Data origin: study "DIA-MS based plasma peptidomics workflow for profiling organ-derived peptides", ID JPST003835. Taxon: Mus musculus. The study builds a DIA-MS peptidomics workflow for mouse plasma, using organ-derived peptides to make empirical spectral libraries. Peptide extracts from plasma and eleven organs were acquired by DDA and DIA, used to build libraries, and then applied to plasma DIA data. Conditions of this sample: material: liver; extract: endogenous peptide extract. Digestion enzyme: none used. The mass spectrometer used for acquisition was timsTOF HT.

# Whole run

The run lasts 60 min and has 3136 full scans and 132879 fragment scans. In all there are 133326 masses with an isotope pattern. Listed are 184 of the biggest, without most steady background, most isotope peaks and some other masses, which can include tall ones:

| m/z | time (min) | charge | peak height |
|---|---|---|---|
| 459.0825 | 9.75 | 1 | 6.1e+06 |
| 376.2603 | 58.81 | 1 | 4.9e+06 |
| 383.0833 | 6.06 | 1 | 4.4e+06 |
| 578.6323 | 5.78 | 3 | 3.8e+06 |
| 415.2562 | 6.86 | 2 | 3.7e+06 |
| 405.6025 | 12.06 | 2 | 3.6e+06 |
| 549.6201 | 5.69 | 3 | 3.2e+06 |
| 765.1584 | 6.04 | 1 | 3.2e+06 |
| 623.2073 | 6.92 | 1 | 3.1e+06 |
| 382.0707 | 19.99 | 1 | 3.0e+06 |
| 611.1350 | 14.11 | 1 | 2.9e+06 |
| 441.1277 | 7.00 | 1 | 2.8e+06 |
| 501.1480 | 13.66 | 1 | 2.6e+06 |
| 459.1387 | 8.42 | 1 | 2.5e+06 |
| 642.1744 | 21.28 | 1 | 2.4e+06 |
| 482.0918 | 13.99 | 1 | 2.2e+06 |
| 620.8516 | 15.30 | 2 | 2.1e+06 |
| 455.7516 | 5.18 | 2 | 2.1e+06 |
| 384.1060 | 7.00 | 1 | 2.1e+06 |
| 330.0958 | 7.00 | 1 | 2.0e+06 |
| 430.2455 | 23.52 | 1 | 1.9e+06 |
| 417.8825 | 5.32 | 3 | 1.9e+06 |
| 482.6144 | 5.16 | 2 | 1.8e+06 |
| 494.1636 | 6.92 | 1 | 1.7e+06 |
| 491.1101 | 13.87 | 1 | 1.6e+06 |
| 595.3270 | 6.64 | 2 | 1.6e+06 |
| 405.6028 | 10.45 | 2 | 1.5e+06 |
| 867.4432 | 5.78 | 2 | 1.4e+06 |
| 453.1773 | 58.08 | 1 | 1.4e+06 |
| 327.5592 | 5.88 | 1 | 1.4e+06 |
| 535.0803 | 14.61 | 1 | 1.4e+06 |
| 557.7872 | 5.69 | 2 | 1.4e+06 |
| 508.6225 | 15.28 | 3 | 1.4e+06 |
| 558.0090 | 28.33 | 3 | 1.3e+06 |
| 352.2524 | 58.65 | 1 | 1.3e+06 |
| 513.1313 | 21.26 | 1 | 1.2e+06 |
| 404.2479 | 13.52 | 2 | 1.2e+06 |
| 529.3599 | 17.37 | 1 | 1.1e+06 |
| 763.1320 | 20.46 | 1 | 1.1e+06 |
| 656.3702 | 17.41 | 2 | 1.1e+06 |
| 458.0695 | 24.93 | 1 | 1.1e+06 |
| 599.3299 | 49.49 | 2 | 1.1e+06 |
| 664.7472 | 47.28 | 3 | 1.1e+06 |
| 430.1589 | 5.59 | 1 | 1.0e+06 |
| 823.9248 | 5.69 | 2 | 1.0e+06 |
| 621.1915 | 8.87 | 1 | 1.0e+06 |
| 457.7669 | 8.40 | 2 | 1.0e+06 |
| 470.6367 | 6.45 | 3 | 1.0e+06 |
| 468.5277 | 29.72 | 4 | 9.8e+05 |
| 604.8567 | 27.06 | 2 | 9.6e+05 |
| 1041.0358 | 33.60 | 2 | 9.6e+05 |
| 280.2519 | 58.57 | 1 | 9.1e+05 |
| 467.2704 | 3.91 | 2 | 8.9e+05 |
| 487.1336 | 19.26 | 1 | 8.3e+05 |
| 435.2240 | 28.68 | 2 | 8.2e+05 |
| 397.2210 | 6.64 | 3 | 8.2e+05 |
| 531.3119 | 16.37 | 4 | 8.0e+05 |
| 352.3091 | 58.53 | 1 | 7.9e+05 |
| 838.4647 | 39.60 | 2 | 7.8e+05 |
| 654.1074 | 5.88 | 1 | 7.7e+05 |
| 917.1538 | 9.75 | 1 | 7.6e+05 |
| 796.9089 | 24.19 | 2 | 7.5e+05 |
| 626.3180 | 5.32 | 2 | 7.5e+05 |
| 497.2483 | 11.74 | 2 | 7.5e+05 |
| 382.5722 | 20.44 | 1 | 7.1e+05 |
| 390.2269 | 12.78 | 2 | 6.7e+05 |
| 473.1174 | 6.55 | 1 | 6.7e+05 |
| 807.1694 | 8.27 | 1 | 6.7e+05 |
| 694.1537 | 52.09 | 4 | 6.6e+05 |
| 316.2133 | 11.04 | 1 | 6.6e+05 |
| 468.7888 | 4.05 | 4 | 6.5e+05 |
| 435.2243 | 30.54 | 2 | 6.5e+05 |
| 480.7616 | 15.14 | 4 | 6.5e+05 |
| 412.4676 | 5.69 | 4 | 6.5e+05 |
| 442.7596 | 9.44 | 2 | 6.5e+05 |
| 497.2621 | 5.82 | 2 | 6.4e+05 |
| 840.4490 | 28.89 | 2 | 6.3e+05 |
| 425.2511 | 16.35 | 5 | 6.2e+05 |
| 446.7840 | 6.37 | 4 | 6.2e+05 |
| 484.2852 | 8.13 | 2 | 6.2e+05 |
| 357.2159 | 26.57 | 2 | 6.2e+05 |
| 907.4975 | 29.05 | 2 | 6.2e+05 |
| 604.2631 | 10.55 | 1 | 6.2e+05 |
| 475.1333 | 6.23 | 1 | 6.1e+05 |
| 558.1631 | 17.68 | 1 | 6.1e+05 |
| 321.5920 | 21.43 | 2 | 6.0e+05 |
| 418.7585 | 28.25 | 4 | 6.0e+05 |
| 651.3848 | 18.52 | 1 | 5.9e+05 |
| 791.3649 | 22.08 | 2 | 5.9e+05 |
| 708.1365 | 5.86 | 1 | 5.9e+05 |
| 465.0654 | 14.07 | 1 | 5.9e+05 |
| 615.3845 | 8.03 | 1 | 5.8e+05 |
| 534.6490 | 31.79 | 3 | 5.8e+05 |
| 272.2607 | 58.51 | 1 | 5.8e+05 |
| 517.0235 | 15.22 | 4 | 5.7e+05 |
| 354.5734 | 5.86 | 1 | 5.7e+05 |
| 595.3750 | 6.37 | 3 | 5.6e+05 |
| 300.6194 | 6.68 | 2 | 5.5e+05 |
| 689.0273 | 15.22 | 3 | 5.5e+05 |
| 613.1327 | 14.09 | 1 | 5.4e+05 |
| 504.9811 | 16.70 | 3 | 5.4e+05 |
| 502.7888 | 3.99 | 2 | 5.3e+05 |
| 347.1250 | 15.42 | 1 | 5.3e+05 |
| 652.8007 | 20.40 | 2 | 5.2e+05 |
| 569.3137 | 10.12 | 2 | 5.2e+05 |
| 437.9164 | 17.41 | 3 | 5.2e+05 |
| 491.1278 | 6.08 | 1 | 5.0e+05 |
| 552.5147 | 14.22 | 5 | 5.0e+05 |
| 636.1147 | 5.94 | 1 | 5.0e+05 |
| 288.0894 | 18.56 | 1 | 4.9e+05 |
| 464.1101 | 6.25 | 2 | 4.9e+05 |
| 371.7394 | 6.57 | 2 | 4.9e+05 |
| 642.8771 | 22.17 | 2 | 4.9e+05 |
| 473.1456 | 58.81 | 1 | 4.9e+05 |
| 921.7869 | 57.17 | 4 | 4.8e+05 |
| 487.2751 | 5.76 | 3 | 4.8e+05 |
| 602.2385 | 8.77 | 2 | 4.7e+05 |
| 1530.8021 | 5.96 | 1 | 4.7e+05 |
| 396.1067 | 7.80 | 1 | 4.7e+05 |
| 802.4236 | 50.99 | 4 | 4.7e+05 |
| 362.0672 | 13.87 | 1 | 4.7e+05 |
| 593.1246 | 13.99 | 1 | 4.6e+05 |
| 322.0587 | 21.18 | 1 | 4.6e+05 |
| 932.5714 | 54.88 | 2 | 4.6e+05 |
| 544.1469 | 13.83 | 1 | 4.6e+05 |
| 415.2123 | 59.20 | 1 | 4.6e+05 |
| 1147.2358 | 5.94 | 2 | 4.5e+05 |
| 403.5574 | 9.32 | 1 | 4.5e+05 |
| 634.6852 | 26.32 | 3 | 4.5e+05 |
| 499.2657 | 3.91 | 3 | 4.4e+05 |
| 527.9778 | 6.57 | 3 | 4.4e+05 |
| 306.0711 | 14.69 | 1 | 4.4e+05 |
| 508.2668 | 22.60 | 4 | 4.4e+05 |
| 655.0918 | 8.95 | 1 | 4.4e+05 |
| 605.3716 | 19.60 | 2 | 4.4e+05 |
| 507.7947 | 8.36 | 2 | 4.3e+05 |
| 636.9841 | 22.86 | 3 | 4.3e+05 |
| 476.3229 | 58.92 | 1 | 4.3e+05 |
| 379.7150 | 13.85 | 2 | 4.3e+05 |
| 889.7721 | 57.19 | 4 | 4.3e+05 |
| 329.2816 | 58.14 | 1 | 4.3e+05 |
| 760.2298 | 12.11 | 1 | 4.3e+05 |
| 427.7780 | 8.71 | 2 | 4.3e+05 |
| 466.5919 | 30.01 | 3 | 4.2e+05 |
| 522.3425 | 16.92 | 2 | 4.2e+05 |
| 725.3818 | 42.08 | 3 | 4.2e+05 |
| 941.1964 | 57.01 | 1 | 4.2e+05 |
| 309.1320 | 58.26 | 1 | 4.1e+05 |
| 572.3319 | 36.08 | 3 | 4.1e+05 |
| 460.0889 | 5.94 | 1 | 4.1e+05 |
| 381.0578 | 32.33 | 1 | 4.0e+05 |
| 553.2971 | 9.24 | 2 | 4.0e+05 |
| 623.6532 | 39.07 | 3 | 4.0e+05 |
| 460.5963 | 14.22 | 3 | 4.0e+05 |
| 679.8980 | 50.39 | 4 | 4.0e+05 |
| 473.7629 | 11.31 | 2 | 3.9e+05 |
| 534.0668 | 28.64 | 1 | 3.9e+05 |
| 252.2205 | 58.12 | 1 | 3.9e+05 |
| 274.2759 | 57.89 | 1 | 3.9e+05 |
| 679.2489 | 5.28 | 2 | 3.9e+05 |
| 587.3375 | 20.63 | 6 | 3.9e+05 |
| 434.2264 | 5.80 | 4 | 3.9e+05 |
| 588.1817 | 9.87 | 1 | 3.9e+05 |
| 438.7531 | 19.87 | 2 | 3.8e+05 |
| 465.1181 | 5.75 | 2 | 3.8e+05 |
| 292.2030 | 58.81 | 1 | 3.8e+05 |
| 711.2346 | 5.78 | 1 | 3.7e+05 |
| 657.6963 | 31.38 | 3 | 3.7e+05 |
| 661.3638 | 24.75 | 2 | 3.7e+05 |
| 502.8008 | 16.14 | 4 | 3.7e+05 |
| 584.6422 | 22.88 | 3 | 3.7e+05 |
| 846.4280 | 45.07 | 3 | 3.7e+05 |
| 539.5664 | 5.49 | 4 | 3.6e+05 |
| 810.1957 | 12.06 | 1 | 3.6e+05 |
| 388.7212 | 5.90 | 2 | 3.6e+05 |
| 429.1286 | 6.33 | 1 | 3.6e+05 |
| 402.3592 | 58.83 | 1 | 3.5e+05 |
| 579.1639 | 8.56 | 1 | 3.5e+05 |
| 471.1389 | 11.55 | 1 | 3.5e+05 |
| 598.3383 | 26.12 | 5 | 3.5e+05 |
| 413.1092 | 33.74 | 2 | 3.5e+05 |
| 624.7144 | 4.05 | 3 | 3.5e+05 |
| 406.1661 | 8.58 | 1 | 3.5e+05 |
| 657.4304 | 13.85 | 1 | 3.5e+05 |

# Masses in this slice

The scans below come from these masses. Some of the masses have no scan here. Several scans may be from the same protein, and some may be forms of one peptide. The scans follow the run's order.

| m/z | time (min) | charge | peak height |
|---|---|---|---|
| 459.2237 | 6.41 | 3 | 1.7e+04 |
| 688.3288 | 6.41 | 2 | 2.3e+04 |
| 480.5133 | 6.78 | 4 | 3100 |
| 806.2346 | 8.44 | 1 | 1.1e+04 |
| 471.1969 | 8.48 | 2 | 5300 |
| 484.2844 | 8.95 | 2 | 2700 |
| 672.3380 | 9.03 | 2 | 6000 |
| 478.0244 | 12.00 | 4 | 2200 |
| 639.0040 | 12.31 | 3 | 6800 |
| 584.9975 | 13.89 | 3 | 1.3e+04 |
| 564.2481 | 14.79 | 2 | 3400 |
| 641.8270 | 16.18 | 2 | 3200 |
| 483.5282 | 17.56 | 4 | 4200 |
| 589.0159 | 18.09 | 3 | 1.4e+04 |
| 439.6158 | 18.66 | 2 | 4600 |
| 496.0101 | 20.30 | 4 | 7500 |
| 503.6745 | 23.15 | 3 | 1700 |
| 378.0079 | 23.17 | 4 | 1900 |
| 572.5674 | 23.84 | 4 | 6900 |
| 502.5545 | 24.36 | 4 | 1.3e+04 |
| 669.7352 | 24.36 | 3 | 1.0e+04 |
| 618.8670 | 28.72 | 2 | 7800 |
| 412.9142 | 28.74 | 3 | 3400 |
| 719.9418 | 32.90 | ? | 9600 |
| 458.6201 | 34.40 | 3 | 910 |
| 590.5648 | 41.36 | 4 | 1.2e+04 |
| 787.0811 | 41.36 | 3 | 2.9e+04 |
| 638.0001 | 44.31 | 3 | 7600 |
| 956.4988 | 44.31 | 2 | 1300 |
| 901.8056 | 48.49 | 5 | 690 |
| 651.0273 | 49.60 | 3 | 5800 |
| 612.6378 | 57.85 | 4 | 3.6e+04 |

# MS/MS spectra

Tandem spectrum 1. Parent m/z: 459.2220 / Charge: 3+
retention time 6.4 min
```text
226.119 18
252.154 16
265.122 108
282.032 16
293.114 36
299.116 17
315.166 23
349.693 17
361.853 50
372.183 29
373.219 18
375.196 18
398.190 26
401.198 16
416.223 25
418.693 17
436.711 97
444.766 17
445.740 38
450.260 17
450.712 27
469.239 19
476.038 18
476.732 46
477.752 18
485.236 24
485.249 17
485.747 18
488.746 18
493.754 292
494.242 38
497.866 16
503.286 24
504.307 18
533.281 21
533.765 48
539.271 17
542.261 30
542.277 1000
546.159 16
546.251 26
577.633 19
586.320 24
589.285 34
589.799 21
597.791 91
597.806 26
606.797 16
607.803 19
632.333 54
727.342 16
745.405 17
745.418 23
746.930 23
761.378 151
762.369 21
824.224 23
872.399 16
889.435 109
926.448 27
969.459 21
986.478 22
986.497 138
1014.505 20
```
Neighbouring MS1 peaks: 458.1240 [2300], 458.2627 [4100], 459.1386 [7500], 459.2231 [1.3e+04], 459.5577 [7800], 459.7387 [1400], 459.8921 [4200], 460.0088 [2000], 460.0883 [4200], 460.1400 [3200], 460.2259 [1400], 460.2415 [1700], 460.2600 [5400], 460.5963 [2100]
Peptide: YEPPQEEKRAE
Estimated probability: 99%
Annotation: 542.28 = y9 2+; 493.75 = y8 2+; 761.38 = y6; 986.50 = y8; 889.44 = y7; 265.12 = a2; 436.71 = y7-NH3 2+; 597.79 = y10-H2O 2+; 632.33 = y5; 361.85 = y9 3+; 533.77 = y9-NH3 2+; 293.11 = b2; 372.18 = y6-H2O 2+; 485.24 = y8-NH3 2+; 503.29 = y4; 969.46 = y8-NH3; 226.12 = int. PQ; 375.20 = y3; 252.15 = y4 2+; 606.80 = y10 2+; 872.40 = y7-NH3

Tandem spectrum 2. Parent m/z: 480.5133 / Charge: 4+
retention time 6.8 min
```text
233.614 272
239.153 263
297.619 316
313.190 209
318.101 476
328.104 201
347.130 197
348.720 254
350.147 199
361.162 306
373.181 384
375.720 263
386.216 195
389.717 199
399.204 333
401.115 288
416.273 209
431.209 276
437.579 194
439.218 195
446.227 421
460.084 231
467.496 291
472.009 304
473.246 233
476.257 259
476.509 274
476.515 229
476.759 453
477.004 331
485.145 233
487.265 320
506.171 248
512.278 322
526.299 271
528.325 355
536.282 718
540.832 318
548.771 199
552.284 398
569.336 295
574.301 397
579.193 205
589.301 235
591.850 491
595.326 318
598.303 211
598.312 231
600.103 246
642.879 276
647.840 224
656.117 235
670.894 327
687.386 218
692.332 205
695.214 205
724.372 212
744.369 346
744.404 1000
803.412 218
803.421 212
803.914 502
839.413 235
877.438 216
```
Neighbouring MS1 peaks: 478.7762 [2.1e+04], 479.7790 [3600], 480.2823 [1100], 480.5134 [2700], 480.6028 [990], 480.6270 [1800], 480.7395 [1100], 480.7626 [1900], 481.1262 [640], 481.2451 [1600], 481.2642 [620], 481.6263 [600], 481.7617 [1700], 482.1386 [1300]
Peptide: KGKPDVVVKEDEEYKR
Estimated probability: 99%
Annotation: 476.76 = parent-NH3 4+ 2nd isotope; 399.20 = y9 3+; 540.83 = b10 2+; 595.33 = y4; 476.51 = parent-NH3 4+ isotope; 526.30 = b5; 476.26 = parent-NH3 4+; 589.30 = y9-H2O 2+; 647.84 = y10 2+; 803.41 = y13 2+; 724.37 = y5; 598.30 = y9 2+; 313.19 = b6 2+; 548.77 = y8 2+

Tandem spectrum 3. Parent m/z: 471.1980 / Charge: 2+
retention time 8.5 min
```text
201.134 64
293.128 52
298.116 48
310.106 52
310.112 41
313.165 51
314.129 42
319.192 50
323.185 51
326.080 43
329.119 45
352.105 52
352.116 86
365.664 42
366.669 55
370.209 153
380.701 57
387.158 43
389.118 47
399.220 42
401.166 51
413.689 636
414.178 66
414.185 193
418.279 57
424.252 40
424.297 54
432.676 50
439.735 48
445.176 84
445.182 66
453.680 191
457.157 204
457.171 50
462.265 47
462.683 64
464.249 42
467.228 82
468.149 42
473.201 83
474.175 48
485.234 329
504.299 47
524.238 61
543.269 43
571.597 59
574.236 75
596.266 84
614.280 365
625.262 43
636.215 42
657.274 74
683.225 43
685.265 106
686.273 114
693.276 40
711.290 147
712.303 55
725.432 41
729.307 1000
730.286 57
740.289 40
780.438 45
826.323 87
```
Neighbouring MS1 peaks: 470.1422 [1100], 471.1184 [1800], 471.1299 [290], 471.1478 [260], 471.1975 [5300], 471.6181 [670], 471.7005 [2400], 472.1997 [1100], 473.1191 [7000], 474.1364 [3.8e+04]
Peptide: DPDEDLTH
Estimated probability: 99%
Annotation: 729.31 = y6; 413.69 = y7 2+; 614.28 = y5; 485.23 = y4; 457.16 = b4; 370.21 = y3; 711.29 = y6-H2O; 685.27 = b6; 596.27 = y5-H2O; 467.23 = y4-H2O; 657.27 = a6; 462.68 = parent-NH3 2+; 310.11 = b3-H2O

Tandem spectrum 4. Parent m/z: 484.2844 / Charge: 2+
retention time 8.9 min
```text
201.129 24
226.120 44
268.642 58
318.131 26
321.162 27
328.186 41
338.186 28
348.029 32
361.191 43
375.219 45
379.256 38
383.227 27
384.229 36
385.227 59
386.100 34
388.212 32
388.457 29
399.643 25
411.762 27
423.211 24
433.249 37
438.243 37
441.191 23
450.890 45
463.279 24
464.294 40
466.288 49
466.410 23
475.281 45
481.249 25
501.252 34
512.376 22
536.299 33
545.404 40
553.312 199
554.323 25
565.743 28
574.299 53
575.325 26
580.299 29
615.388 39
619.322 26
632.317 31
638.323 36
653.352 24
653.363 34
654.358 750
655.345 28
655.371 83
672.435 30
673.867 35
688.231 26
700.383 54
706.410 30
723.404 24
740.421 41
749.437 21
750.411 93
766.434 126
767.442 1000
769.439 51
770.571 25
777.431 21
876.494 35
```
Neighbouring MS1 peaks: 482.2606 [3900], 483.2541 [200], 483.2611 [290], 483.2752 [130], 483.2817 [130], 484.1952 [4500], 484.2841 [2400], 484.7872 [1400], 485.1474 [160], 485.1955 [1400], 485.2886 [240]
Peptide: TVLTSKYR
Estimated probability: 90%
Annotation: 767.44 = y6; 654.36 = y5; 553.31 = y4; 750.41 = y6-NH3; 268.64 = y4-NH3 2+; 375.22 = y6-H2O 2+; 475.28 = parent-H2O 2+; 384.23 = y6 2+; 338.19 = y2; 749.44 = y6-H2O

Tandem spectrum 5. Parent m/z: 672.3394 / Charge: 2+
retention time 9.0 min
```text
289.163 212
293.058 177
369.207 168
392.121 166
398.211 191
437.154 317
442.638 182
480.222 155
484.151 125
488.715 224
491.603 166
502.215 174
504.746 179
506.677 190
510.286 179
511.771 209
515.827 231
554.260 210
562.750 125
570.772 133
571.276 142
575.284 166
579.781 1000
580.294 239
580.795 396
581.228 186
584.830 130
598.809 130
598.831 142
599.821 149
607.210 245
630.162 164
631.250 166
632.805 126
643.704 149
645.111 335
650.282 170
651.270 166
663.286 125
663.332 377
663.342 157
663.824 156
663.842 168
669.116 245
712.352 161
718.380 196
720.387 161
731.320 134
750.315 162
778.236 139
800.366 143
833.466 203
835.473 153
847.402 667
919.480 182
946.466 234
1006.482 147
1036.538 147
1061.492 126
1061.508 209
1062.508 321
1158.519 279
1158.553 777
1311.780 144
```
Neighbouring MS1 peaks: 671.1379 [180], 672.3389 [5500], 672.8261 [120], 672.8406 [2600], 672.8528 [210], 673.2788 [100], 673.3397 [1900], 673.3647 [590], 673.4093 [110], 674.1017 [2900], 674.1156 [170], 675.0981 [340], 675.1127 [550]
Peptide: GKPDVVVKEDEE
Estimated probability: 90%
Annotation: 579.78 = y10 2+; 1158.55 = y10; 847.40 = y7; 663.33 = parent-H2O 2+; 946.47 = y8; 398.21 = b4; 502.22 = int. KEDE; 631.25 = y5-H2O; 663.82 = parent-NH3 2+; 571.28 = y10-NH3 2+; 731.32 = y6-NH3; 570.77 = y10-H2O 2+; 598.81 = b11 2+; 1061.49 = y9

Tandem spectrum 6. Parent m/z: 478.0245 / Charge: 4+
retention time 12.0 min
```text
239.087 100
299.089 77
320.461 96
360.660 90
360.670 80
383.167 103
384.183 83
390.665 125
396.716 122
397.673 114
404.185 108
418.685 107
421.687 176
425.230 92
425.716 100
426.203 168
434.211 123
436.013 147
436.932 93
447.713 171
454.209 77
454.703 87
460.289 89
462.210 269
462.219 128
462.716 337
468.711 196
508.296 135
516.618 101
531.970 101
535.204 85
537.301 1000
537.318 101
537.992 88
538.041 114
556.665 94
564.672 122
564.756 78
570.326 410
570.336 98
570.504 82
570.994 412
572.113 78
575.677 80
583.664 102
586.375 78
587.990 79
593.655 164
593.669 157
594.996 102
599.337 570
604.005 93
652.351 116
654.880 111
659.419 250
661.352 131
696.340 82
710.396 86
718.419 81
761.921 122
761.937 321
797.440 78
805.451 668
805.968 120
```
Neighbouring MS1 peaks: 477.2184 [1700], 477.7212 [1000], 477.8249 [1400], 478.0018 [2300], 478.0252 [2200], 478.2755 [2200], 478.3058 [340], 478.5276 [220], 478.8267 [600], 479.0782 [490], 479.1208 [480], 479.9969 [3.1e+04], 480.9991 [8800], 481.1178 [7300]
Peptide: LSVSSQHRGQGIAKALTR
Estimated probability: 90%
Annotation: 537.30 = y15 3+; 805.45 = y15 2+; 599.34 = y17 3+; 570.33 = y16 3+; 761.94 = y14 2+; 659.42 = y6; 508.30 = y14 3+; 661.35 = b13 2+; 652.35 = b13-H2O 2+; 460.29 = y4; 718.42 = y13 2+

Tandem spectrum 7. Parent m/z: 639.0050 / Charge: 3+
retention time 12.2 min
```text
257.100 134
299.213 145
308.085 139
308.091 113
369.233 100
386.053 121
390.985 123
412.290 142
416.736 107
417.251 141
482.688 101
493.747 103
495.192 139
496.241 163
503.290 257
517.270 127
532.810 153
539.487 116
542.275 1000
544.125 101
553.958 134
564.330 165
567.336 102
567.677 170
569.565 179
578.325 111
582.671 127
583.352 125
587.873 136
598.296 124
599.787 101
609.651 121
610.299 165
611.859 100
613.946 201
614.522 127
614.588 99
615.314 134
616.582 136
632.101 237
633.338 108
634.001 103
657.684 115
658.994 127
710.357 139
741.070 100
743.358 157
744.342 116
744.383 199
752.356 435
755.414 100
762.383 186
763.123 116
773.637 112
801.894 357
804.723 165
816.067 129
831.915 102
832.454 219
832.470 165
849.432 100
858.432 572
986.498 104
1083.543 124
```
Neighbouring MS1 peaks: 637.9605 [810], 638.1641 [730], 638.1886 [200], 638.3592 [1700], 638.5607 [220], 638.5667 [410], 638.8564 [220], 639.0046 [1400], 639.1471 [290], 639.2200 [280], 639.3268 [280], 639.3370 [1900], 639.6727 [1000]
Against scan 1, the neutral mass is about 539.35 Da heavier. Shared peaks include that scan's y4, y8, y8 2+ and y9 2+. Moved by the same mass: scan 1's b2 to 832.45 (b7 here).
Peptide: AKLVQYEPPQEEKRAE
Estimated probability: 90%
Annotation: 542.28 = y9 2+; 858.43 = y14 2+; 752.36 = y12 2+; 801.89 = y13 2+; 503.29 = y4; 832.45 = b7; 762.38 = b13-NH3 2+; 743.36 = y6-H2O; 412.29 = b4; 615.31 = y5-NH3; 1083.54 = y9; 744.34 = y6-NH3; 416.74 = b7 2+; 986.50 = y8; 493.75 = y8 2+; 849.43 = y14-H2O 2+

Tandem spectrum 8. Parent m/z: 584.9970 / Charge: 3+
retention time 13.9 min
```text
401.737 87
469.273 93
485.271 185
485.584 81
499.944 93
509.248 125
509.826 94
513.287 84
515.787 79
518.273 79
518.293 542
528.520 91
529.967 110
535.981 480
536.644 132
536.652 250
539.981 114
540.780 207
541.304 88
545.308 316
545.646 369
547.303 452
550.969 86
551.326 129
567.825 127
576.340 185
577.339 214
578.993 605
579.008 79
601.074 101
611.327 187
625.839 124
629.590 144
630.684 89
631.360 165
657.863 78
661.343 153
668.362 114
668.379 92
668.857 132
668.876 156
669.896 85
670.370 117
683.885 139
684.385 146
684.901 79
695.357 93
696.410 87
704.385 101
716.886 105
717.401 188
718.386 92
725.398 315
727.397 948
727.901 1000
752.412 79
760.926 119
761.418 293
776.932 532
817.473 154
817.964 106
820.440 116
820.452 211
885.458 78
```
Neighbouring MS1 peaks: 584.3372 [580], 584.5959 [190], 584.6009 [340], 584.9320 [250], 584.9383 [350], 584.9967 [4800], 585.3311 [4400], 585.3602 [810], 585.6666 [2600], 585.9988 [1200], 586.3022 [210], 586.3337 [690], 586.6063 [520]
Relative to scan 6, this peptide measures about 156.10 Da lighter. Shared peaks include that scan's b13 2+. Shifted by that mass, divided by the ion's charge: that scan's y14 2+ to 683.89 (y13 2+ here), y15 2+ to 727.40 (y14 2+ here), y15 3+ to 485.27 (y14 3+ here), y16 3+ to 518.29 (y15 3+ here), y17 3+ to 547.30 (y16 3+ here).
Peptide: LSVSSQHRGQGIAKALT
Estimated probability: 99%
Annotation: 727.90 = y14 2+ isotope; 727.40 = y14 2+; 578.99 = parent-H2O 3+; 518.29 = y15 3+; 776.93 = y15 2+; 547.30 = y16 3+; 725.40 = b14 2+; 820.45 = y16 2+; 540.78 = b10 2+; 576.34 = y11 2+; 485.27 = y14 3+; 631.36 = y12-H2O 2+; 817.47 = b16 2+; 661.34 = b13 2+; 684.39 = y13 2+ isotope; 683.89 = y13 2+; 567.83 = y11-NH3 2+; 625.84 = b12 2+; 760.93 = b15 2+; 716.89 = b14-NH3 2+; 718.39 = y14-H2O 2+; 752.41 = b15-NH3 2+

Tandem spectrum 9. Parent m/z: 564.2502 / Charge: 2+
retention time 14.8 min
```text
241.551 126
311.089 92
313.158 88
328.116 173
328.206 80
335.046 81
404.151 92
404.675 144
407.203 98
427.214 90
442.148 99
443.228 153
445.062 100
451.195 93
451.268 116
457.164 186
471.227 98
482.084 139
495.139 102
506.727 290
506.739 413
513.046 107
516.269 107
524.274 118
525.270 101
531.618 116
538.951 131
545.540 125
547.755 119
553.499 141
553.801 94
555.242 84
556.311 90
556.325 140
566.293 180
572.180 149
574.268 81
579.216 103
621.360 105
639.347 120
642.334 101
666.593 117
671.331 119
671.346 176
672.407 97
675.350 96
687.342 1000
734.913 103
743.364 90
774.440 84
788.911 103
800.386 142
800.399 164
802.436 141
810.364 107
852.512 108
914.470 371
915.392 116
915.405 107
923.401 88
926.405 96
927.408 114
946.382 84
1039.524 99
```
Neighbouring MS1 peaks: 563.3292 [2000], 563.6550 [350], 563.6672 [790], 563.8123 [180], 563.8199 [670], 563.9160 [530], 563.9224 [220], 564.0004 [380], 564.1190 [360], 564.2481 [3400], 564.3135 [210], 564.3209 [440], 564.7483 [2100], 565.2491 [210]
Compared with scan 3, the neutral mass is about 186.10 Da heavier. Shared peaks include scan 3's b4. Moved by the same mass, divided by the ion's charge: that scan's y3 to 556.31 (y5 here), y4 to 671.33 (y6 here), y5 to 800.39 (y7 here), y6 to 915.41 (y8 here), y7 2+ to 506.74 (y9 2+ here).
Peptide: DPDEDLTHVS
Estimated probability: 99%
Annotation: 506.74 = y9 2+; 457.16 = b4; 328.12 = b3; 443.23 = y4; 572.18 = b5; 800.39 = y7; 671.33 = y6; 915.41 = y8; 556.31 = y5; 555.24 = parent-H2O 2+

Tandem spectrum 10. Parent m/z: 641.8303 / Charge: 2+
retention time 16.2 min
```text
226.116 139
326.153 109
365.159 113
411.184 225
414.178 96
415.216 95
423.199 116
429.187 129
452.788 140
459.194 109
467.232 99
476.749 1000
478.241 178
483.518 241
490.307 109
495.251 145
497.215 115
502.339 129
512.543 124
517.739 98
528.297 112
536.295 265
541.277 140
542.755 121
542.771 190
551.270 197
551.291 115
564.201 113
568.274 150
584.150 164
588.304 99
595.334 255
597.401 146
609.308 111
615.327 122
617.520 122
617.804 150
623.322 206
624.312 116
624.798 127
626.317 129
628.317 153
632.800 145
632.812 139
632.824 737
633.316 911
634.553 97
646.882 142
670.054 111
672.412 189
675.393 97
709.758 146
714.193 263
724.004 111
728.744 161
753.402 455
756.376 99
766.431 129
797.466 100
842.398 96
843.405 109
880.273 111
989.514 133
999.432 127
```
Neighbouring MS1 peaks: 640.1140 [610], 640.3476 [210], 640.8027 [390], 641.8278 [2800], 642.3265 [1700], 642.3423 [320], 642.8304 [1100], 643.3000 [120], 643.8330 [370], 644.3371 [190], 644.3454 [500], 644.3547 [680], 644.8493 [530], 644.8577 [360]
Peptide: QSKDAPQSKFF
Estimated probability: 60%
Other contenders: none of these (confidence 40%)
Annotation: 476.75 = b9-H2O 2+; 633.32 = parent-NH3 2+; 632.82 = parent-H2O 2+; 753.40 = y6; 609.31 = b6-H2O; 842.40 = b8

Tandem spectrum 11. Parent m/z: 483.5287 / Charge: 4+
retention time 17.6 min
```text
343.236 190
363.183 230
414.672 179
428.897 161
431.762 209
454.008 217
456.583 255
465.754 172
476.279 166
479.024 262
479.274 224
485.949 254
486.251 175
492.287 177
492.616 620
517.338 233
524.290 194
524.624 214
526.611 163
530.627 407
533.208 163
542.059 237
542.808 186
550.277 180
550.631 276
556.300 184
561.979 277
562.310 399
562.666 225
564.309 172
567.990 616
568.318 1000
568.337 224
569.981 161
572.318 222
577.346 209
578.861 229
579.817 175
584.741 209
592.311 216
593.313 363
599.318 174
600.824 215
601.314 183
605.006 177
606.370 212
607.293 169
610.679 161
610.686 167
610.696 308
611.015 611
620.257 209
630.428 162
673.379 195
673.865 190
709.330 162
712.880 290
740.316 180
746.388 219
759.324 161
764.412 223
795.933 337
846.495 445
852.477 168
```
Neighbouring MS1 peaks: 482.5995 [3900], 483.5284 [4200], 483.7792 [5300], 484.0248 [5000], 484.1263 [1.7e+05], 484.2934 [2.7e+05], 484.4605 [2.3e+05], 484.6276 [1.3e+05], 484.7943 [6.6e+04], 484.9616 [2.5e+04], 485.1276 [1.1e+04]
Peptide: TKLDLRDDKDTIEKLK
Estimated probability: 90%
Annotation: 567.99 = y14 3+; 846.50 = y7; 479.02 = parent-H2O 4+; 517.34 = y4; 479.27 = parent-NH3 4+; 592.31 = b10-NH3 2+; 600.82 = b10 2+; 343.24 = b3; 630.43 = y5; 610.68 = y15 3+

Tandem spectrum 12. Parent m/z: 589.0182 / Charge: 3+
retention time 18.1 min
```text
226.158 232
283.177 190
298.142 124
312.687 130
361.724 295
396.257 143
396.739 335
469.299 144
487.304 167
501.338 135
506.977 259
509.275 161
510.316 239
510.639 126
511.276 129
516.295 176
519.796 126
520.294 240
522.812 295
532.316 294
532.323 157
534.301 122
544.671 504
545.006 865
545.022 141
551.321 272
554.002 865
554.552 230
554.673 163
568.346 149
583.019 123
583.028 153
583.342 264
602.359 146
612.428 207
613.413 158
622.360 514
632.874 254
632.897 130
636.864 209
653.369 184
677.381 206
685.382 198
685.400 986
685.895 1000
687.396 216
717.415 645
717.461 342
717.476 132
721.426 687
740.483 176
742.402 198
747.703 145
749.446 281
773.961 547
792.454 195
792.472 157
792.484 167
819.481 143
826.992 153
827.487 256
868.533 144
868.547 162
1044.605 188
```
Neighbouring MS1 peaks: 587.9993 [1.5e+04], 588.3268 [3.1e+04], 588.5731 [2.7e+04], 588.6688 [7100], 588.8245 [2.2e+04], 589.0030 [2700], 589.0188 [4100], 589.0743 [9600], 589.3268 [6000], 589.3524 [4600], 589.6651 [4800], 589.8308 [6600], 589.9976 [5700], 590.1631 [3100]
Peptide: LGPKPEVAQQTRKILS
Estimated probability: 99%
Annotation: 685.90 = y12 2+ isotope; 685.40 = y12 2+; 721.43 = b7; 717.42 = b13 2+; 773.96 = b14 2+; 622.36 = b6; 717.46 = y6; 396.74 = b8 2+; 522.81 = y9 2+; 532.32 = y14 3+; 749.45 = y13 2+; 551.32 = y15 3+; 583.34 = parent-NH3 3+; 636.86 = y11 2+; 792.45 = b8; 283.18 = int. GPK; 1044.61 = y9; 653.37 = b12 2+; 396.26 = b4; 583.02 = parent-H2O 3+

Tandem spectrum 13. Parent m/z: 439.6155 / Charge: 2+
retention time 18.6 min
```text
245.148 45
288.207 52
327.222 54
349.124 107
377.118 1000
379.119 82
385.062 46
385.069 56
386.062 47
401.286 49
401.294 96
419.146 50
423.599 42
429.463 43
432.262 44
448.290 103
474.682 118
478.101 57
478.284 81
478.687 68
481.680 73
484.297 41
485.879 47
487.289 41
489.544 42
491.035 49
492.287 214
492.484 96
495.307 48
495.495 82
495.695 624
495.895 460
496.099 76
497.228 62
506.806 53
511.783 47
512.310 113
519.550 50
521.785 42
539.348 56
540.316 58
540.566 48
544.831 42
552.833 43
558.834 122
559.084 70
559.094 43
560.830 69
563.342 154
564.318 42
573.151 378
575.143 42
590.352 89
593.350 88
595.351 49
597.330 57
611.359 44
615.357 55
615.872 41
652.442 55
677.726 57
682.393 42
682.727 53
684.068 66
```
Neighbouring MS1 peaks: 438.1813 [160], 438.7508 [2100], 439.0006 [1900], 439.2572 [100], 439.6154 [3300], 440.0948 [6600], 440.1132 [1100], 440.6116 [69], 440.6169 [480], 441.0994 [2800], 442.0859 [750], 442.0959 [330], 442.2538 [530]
Peptide: no reliable match

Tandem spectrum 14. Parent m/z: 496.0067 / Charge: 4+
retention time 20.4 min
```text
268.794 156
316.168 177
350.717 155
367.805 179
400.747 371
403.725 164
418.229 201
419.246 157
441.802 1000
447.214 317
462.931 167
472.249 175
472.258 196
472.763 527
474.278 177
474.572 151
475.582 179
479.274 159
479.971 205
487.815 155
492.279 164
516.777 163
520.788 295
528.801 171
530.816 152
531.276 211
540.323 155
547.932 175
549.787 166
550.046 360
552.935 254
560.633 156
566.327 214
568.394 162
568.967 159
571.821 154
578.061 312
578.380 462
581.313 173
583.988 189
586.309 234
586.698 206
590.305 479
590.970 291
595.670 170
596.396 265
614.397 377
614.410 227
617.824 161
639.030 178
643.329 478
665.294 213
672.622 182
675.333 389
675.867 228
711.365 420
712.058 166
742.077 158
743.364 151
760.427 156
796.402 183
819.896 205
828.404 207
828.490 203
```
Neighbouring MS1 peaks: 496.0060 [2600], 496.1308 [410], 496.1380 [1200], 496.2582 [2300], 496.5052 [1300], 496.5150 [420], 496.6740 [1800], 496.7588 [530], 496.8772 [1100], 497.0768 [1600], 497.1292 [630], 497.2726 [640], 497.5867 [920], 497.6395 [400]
Peptide: HVHNKLVDPLYSMKEGN
Estimated probability: 90%
Annotation: 447.21 = y4; 520.79 = b9 2+; 665.29 = y6; 828.49 = b7; 472.26 = b8 2+

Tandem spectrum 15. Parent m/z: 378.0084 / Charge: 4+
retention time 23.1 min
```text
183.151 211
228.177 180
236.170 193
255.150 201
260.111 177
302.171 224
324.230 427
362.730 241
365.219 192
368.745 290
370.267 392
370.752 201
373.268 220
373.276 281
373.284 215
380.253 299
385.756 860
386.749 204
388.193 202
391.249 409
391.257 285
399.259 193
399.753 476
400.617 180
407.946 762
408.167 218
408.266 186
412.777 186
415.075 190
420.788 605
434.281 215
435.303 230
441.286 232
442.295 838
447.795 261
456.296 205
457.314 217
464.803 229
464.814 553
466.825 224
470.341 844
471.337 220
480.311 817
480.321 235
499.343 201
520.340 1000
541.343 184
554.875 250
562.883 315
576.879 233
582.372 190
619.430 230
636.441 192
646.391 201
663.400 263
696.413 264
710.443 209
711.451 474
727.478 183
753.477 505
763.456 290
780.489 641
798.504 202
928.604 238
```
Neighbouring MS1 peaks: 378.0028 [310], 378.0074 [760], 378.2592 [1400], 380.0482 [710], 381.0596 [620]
Peptide: RLRALSTLKPLLK
Estimated probability: 90%
Annotation: 520.34 = b9 2+; 470.34 = y4; 480.31 = b4-NH3; 780.49 = b7-H2O; 399.75 = b7 2+; 324.23 = int. PLL; 441.29 = y8-H2O 2+; 302.17 = int. LST; 373.28 = y3; 456.30 = b8 2+; 798.50 = b7

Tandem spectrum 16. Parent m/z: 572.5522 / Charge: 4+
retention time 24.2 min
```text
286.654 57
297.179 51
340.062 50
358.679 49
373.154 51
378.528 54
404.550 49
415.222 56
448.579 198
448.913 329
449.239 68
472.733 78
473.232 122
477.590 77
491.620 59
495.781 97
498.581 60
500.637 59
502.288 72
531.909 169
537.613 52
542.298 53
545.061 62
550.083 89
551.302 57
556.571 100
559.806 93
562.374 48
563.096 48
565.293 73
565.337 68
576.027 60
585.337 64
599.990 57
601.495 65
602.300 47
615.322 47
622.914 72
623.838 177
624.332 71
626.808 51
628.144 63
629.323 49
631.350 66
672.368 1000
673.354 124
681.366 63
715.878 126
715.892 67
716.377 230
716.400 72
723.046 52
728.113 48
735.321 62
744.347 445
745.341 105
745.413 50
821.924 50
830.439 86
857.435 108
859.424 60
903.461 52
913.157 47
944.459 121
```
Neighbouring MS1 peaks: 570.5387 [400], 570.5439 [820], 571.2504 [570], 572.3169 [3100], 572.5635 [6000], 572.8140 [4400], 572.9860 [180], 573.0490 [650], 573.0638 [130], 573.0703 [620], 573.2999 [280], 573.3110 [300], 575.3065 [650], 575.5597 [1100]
Peptide: MRGQVGDLSPQQQEALARFR
Estimated probability: 90%
Annotation: 672.37 = y11 2+; 744.35 = b7; 448.58 = y11 3+; 623.84 = y10 2+; 715.88 = y12 2+; 473.23 = b4; 944.46 = b9; 857.44 = b8; 495.78 = y8 2+; 559.81 = y9 2+; 472.73 = b9 2+; 477.59 = y12 3+; 551.30 = y9-NH3 2+; 286.65 = b5 2+; 629.32 = b6; 615.32 = y10-NH3 2+

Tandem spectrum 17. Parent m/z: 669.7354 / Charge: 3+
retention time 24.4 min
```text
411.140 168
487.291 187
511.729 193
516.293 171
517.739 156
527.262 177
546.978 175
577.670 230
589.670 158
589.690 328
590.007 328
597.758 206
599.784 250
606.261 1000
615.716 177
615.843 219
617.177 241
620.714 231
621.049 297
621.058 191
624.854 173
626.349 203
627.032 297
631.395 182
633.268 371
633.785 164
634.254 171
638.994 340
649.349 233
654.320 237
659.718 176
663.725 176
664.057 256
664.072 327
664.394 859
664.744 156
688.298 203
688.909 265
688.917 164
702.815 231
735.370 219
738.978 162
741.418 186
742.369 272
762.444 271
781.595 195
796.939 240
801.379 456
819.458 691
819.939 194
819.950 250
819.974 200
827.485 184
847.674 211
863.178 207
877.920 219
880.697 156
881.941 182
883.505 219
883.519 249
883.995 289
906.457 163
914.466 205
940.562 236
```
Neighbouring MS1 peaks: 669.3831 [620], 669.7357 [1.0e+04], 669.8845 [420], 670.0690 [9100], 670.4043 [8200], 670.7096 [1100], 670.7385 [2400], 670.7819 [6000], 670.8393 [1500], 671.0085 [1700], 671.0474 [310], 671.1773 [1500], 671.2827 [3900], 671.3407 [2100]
Peptide: KLKNFKTAATFARRLLE
Estimated probability: 90%
Annotation: 819.46 = y14 2+; 627.03 = y16 3+; 762.44 = y13 2+; 688.91 = y12 2+; 664.06 = parent-NH3 3+; 615.84 = y11-H2O 2+; 883.51 = y15 2+; 631.40 = b5; 663.73 = parent-H2O 3+; 624.85 = y11 2+

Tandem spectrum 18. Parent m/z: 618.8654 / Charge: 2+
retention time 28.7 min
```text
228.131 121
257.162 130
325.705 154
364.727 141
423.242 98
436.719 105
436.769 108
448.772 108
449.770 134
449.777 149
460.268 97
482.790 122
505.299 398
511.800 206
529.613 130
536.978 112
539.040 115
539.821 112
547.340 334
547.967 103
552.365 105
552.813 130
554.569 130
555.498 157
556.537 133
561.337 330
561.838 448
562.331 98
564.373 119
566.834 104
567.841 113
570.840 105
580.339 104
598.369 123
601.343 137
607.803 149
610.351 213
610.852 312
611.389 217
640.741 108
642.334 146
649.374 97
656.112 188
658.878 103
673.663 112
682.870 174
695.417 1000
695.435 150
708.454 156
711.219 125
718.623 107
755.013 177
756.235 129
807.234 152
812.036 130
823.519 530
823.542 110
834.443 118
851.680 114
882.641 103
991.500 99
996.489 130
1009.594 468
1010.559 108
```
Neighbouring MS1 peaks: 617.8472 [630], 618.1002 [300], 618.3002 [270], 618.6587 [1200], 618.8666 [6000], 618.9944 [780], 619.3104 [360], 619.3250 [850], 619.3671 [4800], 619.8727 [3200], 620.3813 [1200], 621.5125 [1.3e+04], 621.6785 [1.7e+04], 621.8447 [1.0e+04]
Peptide: NLWKPRLNVP
Estimated probability: 99%
Annotation: 695.42 = y6; 823.52 = y7; 1009.59 = y8; 561.84 = y9 2+; 505.30 = y8 2+; 561.34 = b9 2+; 610.85 = parent-NH3 2+ isotope; 610.35 = parent-NH3 2+; 511.80 = b8 2+; 552.81 = b9-NH3 2+; 598.37 = y5; 228.13 = b2

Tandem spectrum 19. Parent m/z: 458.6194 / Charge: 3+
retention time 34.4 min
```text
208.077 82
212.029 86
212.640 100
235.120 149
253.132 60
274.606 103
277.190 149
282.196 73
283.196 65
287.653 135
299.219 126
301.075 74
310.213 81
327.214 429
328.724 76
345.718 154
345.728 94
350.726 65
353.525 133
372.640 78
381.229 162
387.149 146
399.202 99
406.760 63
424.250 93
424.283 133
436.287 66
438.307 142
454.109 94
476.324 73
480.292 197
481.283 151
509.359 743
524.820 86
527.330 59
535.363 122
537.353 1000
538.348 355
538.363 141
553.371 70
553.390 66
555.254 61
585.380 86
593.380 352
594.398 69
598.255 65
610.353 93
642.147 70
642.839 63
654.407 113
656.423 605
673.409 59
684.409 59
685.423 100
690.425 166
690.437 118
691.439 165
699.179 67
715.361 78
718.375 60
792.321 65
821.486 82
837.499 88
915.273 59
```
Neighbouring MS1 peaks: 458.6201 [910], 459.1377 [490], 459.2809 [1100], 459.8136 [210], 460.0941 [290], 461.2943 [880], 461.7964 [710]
Peptide: RGLPLFPLVKPH
Estimated probability: 99%
Annotation: 537.35 = b5; 509.36 = a5; 656.42 = a6; 327.21 = b3; 593.38 = y5; 480.29 = y4; 690.43 = y6; 381.23 = y3; 345.72 = y6 2+; 235.12 = y2-H2O; 438.31 = int. PLVK; 299.22 = a3; 535.36 = int. PLVKP; 212.64 = b4 2+; 837.50 = y7; 310.21 = int. PLV; 253.13 = y2; 673.41 = y6-NH3; 684.41 = b6

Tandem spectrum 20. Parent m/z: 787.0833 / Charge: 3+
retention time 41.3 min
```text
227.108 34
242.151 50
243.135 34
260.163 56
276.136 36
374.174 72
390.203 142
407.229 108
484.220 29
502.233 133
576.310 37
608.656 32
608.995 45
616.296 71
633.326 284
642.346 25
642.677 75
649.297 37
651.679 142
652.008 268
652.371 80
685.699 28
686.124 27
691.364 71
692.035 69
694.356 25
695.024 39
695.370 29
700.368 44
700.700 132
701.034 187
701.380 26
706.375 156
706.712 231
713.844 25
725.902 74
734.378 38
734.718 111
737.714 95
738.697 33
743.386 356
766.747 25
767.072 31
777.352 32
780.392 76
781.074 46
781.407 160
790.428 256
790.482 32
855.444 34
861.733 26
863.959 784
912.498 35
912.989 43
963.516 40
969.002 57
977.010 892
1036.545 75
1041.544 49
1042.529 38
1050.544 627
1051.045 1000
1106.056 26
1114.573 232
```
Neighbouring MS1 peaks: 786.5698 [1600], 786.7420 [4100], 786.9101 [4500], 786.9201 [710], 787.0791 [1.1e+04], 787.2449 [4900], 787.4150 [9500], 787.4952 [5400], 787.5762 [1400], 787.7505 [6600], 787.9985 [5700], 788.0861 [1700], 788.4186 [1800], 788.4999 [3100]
Peptide: GVYKKLTGKDVNFEFPEFQL
Estimated probability: 90%
Annotation: 1051.05 = b18 2+ isotope; 977.01 = b17 2+; 863.96 = b15 2+; 1050.54 = b18 2+; 633.33 = y5; 790.43 = b14 2+; 1114.57 = b19 2+; 781.41 = parent-NH3 3+; 390.20 = y3-NH3; 502.23 = int. PEFQ; 407.23 = y3; 652.37 = b12 2+; 780.39 = y6; 725.90 = b13 2+; 616.30 = y5-NH3; 260.16 = y2; 242.15 = y2-H2O; 1041.54 = b18-H2O 2+; 781.07 = parent-H2O 3+; 276.14 = int. FQ; 855.44 = b15-NH3 2+; 243.14 = y2-NH3; 790.48 = b7; 1106.06 = b19-NH3 2+

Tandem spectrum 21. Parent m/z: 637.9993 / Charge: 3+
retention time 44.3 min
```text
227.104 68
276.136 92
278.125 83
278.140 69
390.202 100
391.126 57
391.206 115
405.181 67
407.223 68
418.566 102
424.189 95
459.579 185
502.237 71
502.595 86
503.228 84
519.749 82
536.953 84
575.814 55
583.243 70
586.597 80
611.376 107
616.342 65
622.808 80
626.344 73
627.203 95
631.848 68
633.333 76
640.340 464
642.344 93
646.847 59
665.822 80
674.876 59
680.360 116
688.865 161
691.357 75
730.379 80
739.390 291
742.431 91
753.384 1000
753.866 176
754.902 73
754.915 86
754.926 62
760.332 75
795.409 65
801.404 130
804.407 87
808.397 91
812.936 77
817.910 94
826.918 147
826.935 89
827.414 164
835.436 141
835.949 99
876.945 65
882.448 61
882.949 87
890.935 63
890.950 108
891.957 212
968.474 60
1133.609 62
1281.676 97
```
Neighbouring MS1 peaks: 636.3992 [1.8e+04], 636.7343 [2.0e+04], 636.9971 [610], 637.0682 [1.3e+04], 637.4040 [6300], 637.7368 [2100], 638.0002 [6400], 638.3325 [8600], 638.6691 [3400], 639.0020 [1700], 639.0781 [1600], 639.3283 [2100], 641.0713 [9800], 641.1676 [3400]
Relative to scan 20, this peptide measures about 447.25 Da lighter. Recurring here: that scan's y3 and y5. Shifted by that mass, divided by the ion's charge: that scan's b15 2+ to 640.34 (b11 2+ here), b17 2+ to 753.38 (b13 2+ here), b18 2+ to 826.92 (b14 2+ here), b19 2+ to 890.95 (b15 2+ here).
Peptide: KLTGKDVNFEFPEFQL
Estimated probability: 90%
Annotation: 753.38 = b13 2+; 640.34 = b11 2+; 827.41 = b14 2+ isotope; 688.87 = b12 2+; 826.92 = b14 2+; 680.36 = b12-NH3 2+; 890.95 = b15 2+; 390.20 = y3-NH3; 424.19 = int. FEF; 817.91 = b14-H2O 2+; 742.43 = b7; 882.95 = b15-NH3 2+ isotope; 633.33 = y5; 626.34 = b6-NH3; 407.22 = y3; 882.45 = b15-NH3 2+

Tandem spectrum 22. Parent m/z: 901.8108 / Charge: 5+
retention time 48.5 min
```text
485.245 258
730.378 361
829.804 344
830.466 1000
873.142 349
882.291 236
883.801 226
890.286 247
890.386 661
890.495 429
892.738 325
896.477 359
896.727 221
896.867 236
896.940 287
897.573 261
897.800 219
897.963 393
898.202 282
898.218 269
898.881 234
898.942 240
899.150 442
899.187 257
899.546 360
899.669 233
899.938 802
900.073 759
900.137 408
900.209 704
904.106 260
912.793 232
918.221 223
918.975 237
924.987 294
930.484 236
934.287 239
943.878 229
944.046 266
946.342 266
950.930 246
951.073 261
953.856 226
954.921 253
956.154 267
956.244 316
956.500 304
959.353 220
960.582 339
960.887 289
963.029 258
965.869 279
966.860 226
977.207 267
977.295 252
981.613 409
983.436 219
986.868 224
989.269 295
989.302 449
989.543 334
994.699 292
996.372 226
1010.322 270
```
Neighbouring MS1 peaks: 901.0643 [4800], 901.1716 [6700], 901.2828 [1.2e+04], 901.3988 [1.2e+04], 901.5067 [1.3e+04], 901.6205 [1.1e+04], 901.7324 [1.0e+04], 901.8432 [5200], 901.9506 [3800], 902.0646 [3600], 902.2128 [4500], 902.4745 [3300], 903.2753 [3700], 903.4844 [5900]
Peptide: unidentified

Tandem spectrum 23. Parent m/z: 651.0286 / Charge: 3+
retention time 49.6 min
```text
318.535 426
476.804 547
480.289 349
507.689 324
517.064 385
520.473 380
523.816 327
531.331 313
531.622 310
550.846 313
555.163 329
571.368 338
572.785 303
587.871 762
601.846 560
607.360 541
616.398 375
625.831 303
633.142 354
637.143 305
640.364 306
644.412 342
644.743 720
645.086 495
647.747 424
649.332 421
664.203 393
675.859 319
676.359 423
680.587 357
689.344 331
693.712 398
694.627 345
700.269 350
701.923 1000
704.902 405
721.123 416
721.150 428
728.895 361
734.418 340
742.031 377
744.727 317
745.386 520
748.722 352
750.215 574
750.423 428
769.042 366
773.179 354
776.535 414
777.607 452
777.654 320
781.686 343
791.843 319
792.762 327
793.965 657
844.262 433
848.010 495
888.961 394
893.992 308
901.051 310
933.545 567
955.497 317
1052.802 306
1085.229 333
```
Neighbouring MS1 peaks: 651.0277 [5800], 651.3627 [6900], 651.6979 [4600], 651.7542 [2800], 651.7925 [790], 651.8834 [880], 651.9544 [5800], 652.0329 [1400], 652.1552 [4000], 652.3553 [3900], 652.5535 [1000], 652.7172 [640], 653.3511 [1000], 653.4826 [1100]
Peptide: GSLHLVGGVLKLLDPSMSQ
Estimated probability: 90%
Annotation: 701.92 = b14 2+; 587.87 = b12 2+; 793.97 = b16 2+; 933.55 = b10; 607.36 = b6; 644.41 = b13 2+; 531.33 = b11 2+; 893.99 = b18-H2O 2+

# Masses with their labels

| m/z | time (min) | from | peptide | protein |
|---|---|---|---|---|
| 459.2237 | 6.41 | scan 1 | YEPPQEEKRAE | Mycbp |
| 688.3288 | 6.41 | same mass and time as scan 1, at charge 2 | YEPPQEEKRAE | Mycbp |
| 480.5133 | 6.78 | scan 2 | KGKPDVVVKEDEEYKR | Acat1 |
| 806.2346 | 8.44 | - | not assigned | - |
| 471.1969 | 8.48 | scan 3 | DPDEDLTH | TCAIM |
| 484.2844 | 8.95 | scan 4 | TVLTSKYR | Hba (or a close relative) |
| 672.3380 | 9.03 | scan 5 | GKPDVVVKEDEE | Acat1 |
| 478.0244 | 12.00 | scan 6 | LSVSSQHRGQGIAKALTR | Nat8f1 (or a close relative) |
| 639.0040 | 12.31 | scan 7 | AKLVQYEPPQEEKRAE | Mycbp |
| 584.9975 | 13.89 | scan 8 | LSVSSQHRGQGIAKALT | Nat8f1 (or a close relative) |
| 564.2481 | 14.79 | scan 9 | DPDEDLTHVS | TCAIM |
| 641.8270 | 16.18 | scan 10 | QSKDAPQSKFF (uncertain) | Decr1, if the peptide is right |
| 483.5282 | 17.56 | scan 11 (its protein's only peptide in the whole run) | TKLDLRDDKDTIEKLK | Rac1 (or a close relative) (rests on one peptide) |
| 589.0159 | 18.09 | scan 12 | LGPKPEVAQQTRKILS | Copa |
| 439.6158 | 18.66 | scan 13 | not assigned | - |
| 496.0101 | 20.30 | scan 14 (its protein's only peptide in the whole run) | HVHNKLVDPLYSMKEGN | Gnpda2 (rests on one peptide) |
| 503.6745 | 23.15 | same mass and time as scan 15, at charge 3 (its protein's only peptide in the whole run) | RLRALSTLKPLLK | Pyroxd2 (rests on one peptide) |
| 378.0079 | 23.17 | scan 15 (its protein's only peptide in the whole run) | RLRALSTLKPLLK | Pyroxd2 (rests on one peptide) |
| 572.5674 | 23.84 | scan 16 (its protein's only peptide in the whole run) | MRGQVGDLSPQQQEALARFR | Sec14l4 (rests on one peptide) |
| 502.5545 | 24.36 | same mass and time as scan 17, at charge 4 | KLKNFKTAATFARRLLE | Copa |
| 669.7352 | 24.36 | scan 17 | KLKNFKTAATFARRLLE | Copa |
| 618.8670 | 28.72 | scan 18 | NLWKPRLNVP | Eif4e2 |
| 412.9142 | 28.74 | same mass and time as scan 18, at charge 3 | NLWKPRLNVP | Eif4e2 |
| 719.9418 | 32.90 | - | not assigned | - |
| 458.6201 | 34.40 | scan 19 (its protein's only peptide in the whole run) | RGLPLFPLVKPH | Ide (rests on one peptide) |
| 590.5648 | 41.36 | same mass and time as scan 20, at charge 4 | GVYKKLTGKDVNFEFPEFQL | Rps7 |
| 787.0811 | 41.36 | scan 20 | GVYKKLTGKDVNFEFPEFQL | Rps7 |
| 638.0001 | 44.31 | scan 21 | KLTGKDVNFEFPEFQL | Rps7 |
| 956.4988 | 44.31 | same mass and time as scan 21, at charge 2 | KLTGKDVNFEFPEFQL | Rps7 |
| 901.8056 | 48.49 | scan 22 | not assigned | - |
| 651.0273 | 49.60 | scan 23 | GSLHLVGGVLKLLDPSMSQ | Fpgs |
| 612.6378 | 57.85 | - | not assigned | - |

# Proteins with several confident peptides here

- Scans 1 and 7: 2 peptides of c-Myc-binding protein (Mycbp, Q9EQS3). These scans cover residues 88-103 of its 103 residues.
- Scans 2 and 5: 2 peptides of Acetyl-CoA acetyltransferase, mitochondrial (Acat1, Q8QZT1). These scans cover residues 240-255 of its 424 residues.
- Scans 3 and 9: 2 peptides of T-cell activation inhibitor, mitochondrial (TCAIM, Q66JZ4). These scans cover residues 176-185 of its 499 residues.
- Scans 6 and 8: 2 peptides of N-acetyltransferase 8F1 (Nat8f1, Q9JIZ0). These scans cover residues 142-159 of its 222 residues. Each could also come from a close relative.
- Scans 12 and 17: 2 peptides of Coatomer subunit alpha (Copa, Q8CIE6). These scans cover residues 1114-1146 of its 1224 residues.
- Scans 20 and 21: 2 peptides of Small ribosomal subunit protein eS7 (Rps7, P62082). These scans cover residues 175-194 of its 194 residues.